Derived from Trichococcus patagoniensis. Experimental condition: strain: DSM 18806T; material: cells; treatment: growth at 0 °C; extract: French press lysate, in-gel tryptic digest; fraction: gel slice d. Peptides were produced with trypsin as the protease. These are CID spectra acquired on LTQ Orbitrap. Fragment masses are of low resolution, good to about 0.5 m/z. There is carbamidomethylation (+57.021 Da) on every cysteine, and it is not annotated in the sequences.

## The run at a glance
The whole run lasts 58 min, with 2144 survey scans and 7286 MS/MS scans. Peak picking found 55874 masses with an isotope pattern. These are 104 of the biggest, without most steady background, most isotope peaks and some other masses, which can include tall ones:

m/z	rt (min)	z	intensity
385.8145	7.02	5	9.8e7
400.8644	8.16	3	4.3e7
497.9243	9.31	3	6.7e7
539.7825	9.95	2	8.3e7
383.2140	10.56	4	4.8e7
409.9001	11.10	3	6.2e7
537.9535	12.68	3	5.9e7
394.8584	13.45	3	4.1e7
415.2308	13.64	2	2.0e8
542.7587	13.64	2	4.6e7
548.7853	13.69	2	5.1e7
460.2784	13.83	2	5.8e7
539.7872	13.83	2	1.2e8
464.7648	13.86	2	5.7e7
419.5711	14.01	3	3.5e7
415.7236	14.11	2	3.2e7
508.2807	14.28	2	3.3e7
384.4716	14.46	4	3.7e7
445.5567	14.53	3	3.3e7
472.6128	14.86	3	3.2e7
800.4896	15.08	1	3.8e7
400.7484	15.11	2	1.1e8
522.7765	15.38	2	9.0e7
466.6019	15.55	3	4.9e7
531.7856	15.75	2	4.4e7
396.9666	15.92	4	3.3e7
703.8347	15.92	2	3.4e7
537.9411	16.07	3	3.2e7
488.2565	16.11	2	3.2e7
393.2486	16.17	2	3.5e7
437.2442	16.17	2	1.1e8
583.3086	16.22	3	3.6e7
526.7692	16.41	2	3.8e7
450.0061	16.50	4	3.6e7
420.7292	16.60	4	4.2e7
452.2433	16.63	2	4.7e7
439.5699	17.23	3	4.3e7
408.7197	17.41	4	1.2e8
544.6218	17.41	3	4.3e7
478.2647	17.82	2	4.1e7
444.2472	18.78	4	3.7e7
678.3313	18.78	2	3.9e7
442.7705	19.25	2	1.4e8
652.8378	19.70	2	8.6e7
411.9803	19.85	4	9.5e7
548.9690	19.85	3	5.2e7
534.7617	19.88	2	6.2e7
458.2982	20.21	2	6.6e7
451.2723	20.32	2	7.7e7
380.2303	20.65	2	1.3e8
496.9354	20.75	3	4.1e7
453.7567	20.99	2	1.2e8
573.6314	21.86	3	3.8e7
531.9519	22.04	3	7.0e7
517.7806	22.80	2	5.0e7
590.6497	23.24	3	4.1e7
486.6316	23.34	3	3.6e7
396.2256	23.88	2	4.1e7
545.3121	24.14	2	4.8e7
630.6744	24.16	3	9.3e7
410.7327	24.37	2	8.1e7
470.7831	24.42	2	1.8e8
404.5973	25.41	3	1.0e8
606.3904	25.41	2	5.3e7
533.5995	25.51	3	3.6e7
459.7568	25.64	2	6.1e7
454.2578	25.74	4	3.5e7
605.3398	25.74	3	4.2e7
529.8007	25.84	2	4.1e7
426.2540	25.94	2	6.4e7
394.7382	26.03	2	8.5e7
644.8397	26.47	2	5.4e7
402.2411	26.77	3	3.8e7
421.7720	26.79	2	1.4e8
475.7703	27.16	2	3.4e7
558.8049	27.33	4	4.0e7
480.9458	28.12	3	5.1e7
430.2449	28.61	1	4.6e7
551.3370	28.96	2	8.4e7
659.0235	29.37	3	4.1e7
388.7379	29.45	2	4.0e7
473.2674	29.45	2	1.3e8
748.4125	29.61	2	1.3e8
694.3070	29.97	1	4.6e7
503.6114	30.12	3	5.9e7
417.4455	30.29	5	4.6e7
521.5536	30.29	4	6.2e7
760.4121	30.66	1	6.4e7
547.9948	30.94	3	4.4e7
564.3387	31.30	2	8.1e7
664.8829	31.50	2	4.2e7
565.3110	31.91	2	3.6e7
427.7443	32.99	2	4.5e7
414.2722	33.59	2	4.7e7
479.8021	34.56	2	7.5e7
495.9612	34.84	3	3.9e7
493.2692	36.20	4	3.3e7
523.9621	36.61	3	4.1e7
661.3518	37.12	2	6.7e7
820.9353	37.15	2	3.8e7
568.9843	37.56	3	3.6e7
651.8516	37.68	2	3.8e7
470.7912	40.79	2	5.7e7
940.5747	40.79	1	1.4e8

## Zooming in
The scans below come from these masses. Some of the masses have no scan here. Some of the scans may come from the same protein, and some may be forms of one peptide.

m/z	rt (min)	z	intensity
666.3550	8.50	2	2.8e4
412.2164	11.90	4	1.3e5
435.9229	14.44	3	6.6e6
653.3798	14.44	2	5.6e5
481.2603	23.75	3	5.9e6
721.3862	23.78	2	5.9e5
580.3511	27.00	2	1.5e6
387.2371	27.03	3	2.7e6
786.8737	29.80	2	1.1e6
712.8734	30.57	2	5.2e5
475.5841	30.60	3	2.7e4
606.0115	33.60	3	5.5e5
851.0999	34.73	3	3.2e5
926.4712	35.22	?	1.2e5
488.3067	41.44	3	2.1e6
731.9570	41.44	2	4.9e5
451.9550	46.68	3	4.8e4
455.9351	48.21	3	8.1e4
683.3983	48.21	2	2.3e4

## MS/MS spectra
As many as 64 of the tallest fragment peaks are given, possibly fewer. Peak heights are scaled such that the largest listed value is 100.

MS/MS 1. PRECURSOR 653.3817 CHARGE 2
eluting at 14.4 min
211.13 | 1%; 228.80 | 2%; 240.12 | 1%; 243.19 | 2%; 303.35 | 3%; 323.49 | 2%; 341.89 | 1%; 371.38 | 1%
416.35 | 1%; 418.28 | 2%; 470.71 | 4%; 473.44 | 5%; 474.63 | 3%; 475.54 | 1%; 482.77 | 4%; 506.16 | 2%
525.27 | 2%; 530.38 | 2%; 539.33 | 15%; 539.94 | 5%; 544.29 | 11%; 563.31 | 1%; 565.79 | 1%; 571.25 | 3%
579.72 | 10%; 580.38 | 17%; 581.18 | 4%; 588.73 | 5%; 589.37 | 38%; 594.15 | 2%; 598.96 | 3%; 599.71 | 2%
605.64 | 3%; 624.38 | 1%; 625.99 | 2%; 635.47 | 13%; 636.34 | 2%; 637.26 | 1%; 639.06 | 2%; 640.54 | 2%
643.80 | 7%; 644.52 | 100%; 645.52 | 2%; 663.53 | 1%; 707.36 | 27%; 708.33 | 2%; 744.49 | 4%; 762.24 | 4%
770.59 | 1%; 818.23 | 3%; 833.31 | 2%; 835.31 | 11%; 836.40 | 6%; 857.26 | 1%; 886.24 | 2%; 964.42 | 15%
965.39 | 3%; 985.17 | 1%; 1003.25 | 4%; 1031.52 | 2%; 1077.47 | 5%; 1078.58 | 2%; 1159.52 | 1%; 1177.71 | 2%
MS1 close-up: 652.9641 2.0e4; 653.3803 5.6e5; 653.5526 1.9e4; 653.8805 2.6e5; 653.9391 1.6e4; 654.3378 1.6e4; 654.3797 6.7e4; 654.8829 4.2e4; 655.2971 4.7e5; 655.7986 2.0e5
Top hit: EVIEKYAAVRK
Certainty: 0.99
Ion assignments: b2 at 228.80; y8^2 at 482.77; y9^2 at 539.33; y5 at 544.29; y10-H2O^2 at 579.72; y10^2 at 588.73; precursor-H2O^2 at 644.52; y6 at 707.36; y6 13C at 708.33; b6 at 762.24; y7-NH3 at 818.23; y7 at 835.31; y7 13C at 836.40; b8-H2O at 886.24; y8 at 964.42; y8 13C at 965.39; b9 at 1003.25; y9 at 1077.47; y9 13C at 1078.58

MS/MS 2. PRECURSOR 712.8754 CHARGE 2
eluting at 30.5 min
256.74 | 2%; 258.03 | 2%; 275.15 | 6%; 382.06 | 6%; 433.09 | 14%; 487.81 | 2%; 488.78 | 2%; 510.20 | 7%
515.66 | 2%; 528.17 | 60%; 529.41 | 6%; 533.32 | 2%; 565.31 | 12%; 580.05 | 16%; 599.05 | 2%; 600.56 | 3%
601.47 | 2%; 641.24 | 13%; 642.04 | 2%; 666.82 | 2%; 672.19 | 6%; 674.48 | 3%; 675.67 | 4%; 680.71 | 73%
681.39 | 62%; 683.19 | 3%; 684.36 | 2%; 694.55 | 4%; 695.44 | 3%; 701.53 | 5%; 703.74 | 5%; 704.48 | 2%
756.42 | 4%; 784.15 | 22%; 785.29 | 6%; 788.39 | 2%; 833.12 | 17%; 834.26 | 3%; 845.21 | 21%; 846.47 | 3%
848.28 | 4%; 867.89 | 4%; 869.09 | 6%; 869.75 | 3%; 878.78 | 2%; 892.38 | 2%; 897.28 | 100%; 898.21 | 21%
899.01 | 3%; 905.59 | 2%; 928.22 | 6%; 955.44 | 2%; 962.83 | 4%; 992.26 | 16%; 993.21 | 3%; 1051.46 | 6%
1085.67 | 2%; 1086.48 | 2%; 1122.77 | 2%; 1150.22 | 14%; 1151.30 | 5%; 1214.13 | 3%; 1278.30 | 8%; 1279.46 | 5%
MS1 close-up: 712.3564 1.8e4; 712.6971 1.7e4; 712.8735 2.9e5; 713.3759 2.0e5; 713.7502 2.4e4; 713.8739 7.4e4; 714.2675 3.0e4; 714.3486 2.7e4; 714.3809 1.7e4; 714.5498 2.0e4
Top hit: [Gln->pyro-Glu]-QLAHM[Oxidation]GFIPGVQK
Certainty: 0.99
Ion assignments: y2-NH3 at 258.03; y2 at 275.15; b4 at 433.09; y5-H2O at 510.20; y5 at 528.17; y10^2 at 565.31; b5 at 580.05; y6 at 641.24; y6 13C at 642.04; precursor-H2O^2 at 703.74; b7 at 784.15; b7 13C at 785.29; y7 at 788.39; y8 at 845.21; b8 at 897.28; b8 13C at 898.21; y9 at 992.26; y9 13C at 993.21; b10 at 1051.46; b11 at 1150.22; b11 13C at 1151.30; b12 at 1278.30; b12 13C at 1279.46

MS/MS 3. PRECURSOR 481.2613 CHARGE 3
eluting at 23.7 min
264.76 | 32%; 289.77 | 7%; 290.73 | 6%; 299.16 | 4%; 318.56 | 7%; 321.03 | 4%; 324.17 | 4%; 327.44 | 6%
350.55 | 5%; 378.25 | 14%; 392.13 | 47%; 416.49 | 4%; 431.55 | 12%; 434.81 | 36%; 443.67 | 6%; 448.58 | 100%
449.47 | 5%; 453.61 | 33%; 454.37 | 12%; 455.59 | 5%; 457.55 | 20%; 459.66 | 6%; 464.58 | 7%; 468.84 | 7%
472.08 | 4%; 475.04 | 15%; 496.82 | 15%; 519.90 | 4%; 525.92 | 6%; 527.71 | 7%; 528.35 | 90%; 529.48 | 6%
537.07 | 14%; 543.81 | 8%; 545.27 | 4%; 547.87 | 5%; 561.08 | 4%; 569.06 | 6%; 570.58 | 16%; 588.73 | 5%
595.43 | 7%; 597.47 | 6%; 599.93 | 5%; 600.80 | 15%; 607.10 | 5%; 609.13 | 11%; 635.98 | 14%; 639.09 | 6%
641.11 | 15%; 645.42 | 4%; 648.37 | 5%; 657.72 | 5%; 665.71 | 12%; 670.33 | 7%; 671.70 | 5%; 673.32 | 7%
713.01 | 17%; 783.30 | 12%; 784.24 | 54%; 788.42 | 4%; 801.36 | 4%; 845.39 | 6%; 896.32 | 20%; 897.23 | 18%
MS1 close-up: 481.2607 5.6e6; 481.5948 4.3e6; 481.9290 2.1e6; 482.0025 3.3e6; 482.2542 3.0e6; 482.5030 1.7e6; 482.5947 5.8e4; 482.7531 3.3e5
Relative to scan 2, the neutral mass is about 17.03 Da heavier. The peaks in common include that scan's y5, y7 and y8. Shifted by that mass: scan 2's b7 to 801.36.
Top hit: QLAHM[Oxidation]GFIPGVQK
Certainty: 0.99
Ion assignments: y5^2 at 264.76; b7-H2O^2 at 392.13; y9^2 at 496.82; y5 at 528.35; y5 13C at 529.48; y11^2 at 600.80; b7-H2O at 783.30; y7 at 788.42; b7 at 801.36; y8 at 845.39

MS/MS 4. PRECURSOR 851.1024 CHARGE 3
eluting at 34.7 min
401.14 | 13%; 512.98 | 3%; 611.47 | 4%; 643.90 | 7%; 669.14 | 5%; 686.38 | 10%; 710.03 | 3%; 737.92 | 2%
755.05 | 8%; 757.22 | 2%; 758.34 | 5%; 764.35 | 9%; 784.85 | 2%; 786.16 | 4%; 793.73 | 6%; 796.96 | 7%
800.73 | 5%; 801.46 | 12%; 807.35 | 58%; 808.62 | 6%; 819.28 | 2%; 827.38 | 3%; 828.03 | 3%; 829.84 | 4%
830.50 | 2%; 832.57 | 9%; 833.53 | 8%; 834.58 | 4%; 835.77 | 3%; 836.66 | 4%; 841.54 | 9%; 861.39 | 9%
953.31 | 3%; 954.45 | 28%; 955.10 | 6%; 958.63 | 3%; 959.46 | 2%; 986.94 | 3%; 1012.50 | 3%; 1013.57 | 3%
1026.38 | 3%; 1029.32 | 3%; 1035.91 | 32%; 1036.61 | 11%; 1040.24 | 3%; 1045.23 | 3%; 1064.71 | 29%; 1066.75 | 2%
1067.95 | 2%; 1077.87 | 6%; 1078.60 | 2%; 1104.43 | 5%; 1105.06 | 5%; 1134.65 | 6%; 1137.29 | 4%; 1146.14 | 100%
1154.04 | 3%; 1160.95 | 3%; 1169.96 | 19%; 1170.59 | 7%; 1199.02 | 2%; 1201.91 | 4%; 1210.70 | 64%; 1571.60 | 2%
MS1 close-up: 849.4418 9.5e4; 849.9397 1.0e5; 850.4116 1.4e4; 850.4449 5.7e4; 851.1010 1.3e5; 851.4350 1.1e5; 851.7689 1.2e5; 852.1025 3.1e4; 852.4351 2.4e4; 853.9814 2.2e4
Top hit: VLAIENGRIVRDQQEGEYGYEI
Certainty: 0.99
Ion assignments: b11^2 at 611.47; b12^2 at 669.14; b20^3 at 764.35; b14^2 at 796.96; b21-H2O^3 at 801.46; b21^3 at 807.35; y7 at 830.50; b15^2 at 861.39; b17^2 at 954.45; b18^2 at 1035.91; b19^2 at 1064.71; y19^2 at 1134.65; b20^2 at 1146.14; y20^2 at 1169.96; b21^2 at 1210.70

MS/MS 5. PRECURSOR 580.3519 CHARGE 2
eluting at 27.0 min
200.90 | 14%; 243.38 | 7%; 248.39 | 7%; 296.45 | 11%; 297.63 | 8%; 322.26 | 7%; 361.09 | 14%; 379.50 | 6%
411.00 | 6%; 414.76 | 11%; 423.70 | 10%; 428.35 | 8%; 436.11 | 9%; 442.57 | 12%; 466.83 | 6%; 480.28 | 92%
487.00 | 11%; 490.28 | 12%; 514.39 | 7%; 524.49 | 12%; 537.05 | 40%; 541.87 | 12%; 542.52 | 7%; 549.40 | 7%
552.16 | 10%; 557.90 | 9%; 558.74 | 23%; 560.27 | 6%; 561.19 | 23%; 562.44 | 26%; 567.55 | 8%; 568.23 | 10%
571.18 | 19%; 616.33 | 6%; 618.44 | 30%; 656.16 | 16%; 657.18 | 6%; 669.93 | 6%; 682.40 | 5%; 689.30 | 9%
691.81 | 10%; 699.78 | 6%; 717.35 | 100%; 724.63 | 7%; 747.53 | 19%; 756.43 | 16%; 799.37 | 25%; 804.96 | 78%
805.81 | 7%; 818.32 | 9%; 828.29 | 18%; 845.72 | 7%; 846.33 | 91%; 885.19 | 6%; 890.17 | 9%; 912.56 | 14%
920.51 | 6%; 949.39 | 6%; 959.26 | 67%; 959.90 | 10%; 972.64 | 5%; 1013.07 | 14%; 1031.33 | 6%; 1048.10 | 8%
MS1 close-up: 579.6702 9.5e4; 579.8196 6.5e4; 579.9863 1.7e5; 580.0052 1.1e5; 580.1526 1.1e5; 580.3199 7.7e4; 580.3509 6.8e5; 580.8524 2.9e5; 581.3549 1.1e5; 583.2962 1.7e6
Top hit: SLLEVKELTK
Certainty: 0.99
Ion assignments: b2 at 200.90; y3 at 361.09; y7^2 at 423.70; y8^2 at 480.28; y4 at 490.28; y9^2 at 537.05; precursor-H2O^2 at 571.18; y5 at 618.44; y6 at 717.35; b7 at 799.37; y7-H2O at 828.29; y7 at 846.33; b8 at 912.56; y8 at 959.26

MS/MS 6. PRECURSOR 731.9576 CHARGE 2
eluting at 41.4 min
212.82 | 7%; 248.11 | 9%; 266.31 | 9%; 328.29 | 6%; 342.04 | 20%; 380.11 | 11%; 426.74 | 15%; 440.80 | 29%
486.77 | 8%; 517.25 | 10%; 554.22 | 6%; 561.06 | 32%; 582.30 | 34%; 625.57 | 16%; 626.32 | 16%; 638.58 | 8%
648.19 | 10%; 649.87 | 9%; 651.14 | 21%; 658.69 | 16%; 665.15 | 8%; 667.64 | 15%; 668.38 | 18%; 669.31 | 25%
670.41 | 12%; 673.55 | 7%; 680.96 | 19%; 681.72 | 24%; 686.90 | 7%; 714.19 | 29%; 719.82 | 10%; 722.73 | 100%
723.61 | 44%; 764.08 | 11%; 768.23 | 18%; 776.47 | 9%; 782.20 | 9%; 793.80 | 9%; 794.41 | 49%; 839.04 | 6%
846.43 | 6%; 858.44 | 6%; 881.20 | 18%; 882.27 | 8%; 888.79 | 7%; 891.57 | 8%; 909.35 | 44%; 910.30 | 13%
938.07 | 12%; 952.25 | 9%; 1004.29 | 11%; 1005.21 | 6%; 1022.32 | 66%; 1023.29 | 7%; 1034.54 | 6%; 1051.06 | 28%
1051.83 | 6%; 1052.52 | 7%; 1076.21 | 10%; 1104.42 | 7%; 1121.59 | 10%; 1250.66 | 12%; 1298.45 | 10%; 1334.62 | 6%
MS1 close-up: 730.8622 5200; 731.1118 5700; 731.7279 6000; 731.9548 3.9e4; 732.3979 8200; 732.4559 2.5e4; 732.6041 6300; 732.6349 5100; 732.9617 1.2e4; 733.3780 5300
Top hit: VLEVLDLVGLKHK
Certainty: 0.99
Ion assignments: b2 at 212.82; b3 at 342.04; b5 at 554.22; y10^2 at 561.06; y5 at 582.30; b6-H2O at 651.14; b12^2 at 658.69; b6 at 669.31; b6 13C at 670.41; precursor-H2O^2 at 722.73; b7 at 782.20; y7 at 794.41; b8 at 881.20; b8 13C at 882.27; y8 at 909.35; y8 13C at 910.30; y9 at 1022.32; y9 13C at 1023.29; y10-NH3 at 1104.42; y10 at 1121.59; y11 at 1250.66

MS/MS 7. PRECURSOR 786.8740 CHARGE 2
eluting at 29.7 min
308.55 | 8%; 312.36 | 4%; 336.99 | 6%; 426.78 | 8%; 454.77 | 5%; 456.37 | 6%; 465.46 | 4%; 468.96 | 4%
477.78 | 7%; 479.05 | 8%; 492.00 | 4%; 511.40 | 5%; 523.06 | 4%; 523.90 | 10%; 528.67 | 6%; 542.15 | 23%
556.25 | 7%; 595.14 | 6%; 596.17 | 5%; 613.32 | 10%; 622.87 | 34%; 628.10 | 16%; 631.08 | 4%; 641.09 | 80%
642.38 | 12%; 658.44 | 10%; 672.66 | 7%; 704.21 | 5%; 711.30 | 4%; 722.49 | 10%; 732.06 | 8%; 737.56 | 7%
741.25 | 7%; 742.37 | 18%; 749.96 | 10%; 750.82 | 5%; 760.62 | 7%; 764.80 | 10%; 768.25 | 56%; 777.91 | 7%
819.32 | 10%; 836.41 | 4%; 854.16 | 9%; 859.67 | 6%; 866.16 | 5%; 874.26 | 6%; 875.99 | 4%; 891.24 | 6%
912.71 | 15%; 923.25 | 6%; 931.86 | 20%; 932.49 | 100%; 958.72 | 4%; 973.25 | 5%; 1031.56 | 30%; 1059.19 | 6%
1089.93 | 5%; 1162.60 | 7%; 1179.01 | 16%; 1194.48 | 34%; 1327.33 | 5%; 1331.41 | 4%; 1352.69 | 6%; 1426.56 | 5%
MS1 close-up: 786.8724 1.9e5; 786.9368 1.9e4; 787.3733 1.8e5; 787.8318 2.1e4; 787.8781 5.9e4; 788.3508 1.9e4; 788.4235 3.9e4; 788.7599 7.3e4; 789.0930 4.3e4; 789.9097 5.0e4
Top hit: YGSAYVPMDETLAR
Certainty: 0.99
Ion assignments: b5 at 542.15; a6 at 613.32; b6 at 641.09; y6 at 704.21; precursor-H2O^2 at 777.91; y8 at 932.49; y9 at 1031.56; y10 at 1194.48; y12 at 1352.69

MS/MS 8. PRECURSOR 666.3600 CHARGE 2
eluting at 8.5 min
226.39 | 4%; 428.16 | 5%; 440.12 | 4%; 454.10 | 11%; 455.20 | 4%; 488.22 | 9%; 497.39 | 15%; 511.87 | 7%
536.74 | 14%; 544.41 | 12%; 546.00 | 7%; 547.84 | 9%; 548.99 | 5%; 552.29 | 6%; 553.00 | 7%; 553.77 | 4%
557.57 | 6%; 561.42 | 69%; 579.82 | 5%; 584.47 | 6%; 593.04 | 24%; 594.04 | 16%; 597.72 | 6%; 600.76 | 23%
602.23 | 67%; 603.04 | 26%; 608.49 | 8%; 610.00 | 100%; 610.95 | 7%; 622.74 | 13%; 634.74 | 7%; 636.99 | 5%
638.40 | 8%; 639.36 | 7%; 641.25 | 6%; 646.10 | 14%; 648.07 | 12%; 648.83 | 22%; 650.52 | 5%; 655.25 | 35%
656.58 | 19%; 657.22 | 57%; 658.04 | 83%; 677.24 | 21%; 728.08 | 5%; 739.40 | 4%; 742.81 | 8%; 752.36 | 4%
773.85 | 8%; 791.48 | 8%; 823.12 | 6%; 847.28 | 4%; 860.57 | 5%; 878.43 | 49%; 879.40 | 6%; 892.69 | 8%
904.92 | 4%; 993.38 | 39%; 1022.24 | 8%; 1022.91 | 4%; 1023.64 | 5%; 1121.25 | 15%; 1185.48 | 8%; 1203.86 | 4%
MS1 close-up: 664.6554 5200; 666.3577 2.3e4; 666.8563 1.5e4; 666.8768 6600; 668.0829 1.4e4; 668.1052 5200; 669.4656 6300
Top hit: LPKDSNPNRYK
Certainty: 0.99
Ion assignments: b4 at 454.10; b4 13C at 455.20; y8-H2O^2 at 488.22; y8^2 at 497.39; y9^2 at 561.42; y10-H2O^2 at 600.76; y10^2 at 610.00; b6 at 655.25; precursor-H2O^2 at 657.22; y5 at 677.24; b7 at 752.36; y6 at 791.48; y7 at 878.43; y7 13C at 879.40; y8 at 993.38; y9 at 1121.25; b10 at 1185.48

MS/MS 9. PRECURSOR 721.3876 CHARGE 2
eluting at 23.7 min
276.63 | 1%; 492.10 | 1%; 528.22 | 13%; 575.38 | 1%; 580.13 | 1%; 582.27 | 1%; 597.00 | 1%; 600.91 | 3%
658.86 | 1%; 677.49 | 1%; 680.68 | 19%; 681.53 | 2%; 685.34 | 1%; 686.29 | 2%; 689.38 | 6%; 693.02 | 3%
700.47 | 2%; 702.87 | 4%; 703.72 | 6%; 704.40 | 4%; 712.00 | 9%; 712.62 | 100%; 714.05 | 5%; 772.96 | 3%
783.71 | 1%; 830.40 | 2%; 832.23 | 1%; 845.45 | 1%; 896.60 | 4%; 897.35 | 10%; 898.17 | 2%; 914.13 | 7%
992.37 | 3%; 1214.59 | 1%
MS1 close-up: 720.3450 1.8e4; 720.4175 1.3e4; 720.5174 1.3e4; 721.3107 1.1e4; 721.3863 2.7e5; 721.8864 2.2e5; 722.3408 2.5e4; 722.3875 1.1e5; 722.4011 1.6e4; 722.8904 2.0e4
Against scan 2, this peptide measures about 17.02 Da heavier. The peaks in common include that scan's y5 and y9. Shifted by that mass: scan 2's b8 to 914.13.
Top hit: QLAHM[Oxidation]GFIPGVQK
Certainty: 0.90
Ion assignments: y5 at 528.22; y11^2 at 600.91; precursor-H2O^2 at 712.62; b8-NH3 at 897.35; b8-NH3 13C at 898.17; b8 at 914.13; y9 at 992.37

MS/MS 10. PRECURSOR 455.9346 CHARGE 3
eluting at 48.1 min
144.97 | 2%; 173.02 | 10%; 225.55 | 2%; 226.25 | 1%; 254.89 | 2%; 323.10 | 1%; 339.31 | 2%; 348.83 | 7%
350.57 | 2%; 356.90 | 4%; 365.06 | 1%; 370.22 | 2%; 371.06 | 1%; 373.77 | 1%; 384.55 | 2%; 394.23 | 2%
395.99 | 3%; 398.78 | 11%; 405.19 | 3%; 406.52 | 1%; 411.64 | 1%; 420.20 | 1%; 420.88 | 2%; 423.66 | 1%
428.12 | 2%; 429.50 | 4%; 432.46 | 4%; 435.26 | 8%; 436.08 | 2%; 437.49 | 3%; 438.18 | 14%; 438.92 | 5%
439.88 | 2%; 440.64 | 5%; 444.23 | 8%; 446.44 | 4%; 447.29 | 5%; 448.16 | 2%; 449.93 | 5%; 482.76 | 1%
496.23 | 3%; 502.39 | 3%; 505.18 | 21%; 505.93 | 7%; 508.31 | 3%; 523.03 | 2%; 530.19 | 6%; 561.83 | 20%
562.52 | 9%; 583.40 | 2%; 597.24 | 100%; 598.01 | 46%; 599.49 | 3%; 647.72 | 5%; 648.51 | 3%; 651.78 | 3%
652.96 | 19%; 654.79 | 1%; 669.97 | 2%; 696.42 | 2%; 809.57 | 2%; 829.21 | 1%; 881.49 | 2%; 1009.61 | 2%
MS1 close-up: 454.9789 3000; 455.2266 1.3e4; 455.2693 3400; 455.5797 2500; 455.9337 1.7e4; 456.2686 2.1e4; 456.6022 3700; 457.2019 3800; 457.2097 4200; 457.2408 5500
Top hit: ATAIEALLTHLGR
Certainty: 0.99
Ion assignments: b2 at 173.02; y6^2 at 348.83; y11^3 at 398.78; y7^2 at 405.19; y9^2 at 505.18; y10^2 at 561.83; y11^2 at 597.24; y7 at 809.57; y9 at 1009.61

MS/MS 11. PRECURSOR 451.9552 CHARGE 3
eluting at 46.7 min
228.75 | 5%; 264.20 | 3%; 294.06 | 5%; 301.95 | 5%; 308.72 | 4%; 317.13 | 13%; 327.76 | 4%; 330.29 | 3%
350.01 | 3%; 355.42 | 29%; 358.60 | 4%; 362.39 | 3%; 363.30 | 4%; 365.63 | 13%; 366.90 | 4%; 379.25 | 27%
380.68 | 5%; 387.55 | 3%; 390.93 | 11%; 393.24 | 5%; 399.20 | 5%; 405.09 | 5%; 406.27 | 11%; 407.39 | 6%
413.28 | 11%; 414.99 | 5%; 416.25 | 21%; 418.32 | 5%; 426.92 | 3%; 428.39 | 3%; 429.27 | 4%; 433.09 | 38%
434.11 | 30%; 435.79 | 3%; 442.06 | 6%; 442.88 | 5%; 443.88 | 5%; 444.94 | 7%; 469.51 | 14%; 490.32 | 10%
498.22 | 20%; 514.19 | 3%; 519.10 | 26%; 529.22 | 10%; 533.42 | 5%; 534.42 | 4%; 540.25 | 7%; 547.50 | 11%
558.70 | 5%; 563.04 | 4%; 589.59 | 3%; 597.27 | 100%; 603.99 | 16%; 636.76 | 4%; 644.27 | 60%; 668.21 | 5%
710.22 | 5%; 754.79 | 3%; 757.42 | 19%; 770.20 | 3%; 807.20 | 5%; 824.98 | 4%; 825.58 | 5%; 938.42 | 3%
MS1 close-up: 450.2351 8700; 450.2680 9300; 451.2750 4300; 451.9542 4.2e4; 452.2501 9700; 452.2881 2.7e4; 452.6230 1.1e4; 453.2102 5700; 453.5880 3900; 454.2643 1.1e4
Top hit: RVLEVLDLVGLK
Certainty: 0.99
Ion assignments: y3 at 317.13; b6^2 at 355.42; y7^2 at 379.25; y4-NH3 at 399.20; b7^2 at 413.28; y4 at 416.25; b8^2 at 469.51; b4 at 498.22; b9^2 at 519.10; y5 at 529.22; b5 at 597.27; y6 at 644.27; y7 at 757.42; b8 at 938.42

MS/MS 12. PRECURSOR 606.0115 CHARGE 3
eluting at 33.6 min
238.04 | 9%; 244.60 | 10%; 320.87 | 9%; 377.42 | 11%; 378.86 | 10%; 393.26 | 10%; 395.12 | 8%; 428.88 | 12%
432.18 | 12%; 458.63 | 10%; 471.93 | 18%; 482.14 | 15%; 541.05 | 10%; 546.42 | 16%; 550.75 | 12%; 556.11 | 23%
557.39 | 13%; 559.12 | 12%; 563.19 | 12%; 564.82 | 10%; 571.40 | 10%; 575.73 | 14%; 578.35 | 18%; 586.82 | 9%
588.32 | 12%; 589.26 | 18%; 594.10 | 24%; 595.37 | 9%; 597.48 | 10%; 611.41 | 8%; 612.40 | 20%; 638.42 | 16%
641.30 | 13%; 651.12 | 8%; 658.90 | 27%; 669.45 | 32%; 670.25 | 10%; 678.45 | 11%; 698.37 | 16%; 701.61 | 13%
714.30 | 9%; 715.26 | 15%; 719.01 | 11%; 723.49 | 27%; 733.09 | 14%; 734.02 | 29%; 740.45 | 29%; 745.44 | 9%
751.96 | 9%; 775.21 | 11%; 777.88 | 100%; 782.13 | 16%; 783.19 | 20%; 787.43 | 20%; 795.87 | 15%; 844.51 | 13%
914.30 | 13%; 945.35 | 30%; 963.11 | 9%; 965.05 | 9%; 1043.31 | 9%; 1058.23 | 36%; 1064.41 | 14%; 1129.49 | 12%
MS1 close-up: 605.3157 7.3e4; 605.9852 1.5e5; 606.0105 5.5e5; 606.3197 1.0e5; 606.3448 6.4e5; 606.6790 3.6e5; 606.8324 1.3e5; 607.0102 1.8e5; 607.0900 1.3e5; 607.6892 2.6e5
Top hit: ELKEANDYLALAKLPK
Certainty: 0.99
Ion assignments: b8^2 or b4-H2O at 482.14; b5 at 571.40; y12^2 at 658.90; y6 at 669.45; y6 13C at 670.25; y13^2 or y7-NH3 at 723.49; y7 at 740.45; b14-H2O^2 at 777.88; y14^2 or b14^2 at 787.43

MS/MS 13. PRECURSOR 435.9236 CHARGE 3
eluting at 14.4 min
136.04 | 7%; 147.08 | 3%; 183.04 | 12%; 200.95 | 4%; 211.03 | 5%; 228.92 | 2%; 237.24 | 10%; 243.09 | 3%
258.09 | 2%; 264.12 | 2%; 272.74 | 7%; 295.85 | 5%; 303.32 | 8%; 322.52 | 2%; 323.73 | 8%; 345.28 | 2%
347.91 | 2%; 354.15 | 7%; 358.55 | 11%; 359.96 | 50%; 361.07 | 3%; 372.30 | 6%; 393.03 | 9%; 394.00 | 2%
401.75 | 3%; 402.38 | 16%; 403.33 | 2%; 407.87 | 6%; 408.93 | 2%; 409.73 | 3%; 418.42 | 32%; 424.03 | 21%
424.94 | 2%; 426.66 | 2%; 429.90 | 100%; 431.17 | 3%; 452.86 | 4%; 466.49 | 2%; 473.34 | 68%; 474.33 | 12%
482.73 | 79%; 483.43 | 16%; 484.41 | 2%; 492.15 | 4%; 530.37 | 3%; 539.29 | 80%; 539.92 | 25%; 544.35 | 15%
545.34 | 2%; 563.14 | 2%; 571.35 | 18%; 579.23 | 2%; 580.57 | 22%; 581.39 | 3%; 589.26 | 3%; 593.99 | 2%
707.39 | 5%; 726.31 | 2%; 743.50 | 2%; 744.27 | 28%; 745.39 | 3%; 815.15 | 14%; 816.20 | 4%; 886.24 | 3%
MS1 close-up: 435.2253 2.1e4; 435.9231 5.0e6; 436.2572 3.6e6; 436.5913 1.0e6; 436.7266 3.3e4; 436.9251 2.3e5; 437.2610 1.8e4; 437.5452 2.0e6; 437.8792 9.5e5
Same neutral mass as scan 1, in a different charge state and at about the same time. Shared peaks include that scan's y5, y6, y8^2 and y9^2.
Top hit: EVIEKYAAVRK
Certainty: 0.99
Ion assignments: imm. Y at 136.04; y1 at 147.08; y4^2 at 237.24; y5^2 at 272.74; y2 at 303.32; y9^3 at 359.96; y10^3 at 393.03; y3 at 402.38; y3 13C at 403.33; y7^2 at 418.42; precursor-H2O^3 at 429.90; b8^2 at 452.86; y4 at 473.34; y4 13C at 474.33; y8^2 at 482.73; y9^2 at 539.29; y5 at 544.35; y5 13C at 545.34; b10-H2O^2 or a5 at 571.35; b10^2 at 580.57; y6 at 707.39

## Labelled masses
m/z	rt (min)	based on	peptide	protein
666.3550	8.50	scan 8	LPKDSNPNRYK	rpsN
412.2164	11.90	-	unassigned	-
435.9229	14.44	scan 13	EVIEKYAAVRK	rpsN
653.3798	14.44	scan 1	EVIEKYAAVRK	rpsN
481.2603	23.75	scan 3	QLAHM[Oxidation]GFIPGVQK	rpsN
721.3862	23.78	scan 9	QLAHM[Oxidation]GFIPGVQK	rpsN
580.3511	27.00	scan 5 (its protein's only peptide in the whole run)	SLLEVKELTK	Amino acid/amide ABC transporter ATP-binding protein 1 (HAAT family) (A0A2T5IMC4) (rests on one peptide)
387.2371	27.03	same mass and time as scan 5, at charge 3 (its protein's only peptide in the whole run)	SLLEVKELTK	Amino acid/amide ABC transporter ATP-binding protein 1 (HAAT family) (A0A2T5IMC4) (rests on one peptide)
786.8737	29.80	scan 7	YGSAYVPMDETLAR	hisB
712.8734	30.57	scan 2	[Gln->pyro-Glu]-QLAHM[Oxidation]GFIPGVQK	rpsN
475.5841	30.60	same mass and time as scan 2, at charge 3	[Gln->pyro-Glu]-QLAHM[Oxidation]GFIPGVQK	rpsN
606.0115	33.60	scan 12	ELKEANDYLALAKLPK	rpsN
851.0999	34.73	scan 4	VLAIENGRIVRDQQEGEYGYEI	ftsE
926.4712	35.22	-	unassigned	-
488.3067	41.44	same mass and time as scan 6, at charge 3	VLEVLDLVGLKHK	ftsE
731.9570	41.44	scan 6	VLEVLDLVGLKHK	ftsE
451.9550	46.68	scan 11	RVLEVLDLVGLK	ftsE
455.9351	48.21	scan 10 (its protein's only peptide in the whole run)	ATAIEALLTHLGR	Cof subfamily protein (Haloacid dehalogenase superfamily) (A0A2T5IFP3) (rests on one peptide)
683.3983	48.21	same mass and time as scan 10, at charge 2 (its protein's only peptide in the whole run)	ATAIEALLTHLGR	Cof subfamily protein (Haloacid dehalogenase superfamily) (A0A2T5IFP3) (rests on one peptide)

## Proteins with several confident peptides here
- Scans 1, 2, 3, 8, 9, 12 and 13: 4 peptides of Small ribosomal subunit protein uS14 (rpsN, A0A2T5IQ22). These scans cover residues 15-49 and 74-86 of its 89 residues.
- Scans 4, 6 and 11: 3 peptides of Cell division ATP-binding protein FtsE (ftsE, A0A2T5IMJ0). These scans cover residues 117-130 and 207-228 of its 228 residues.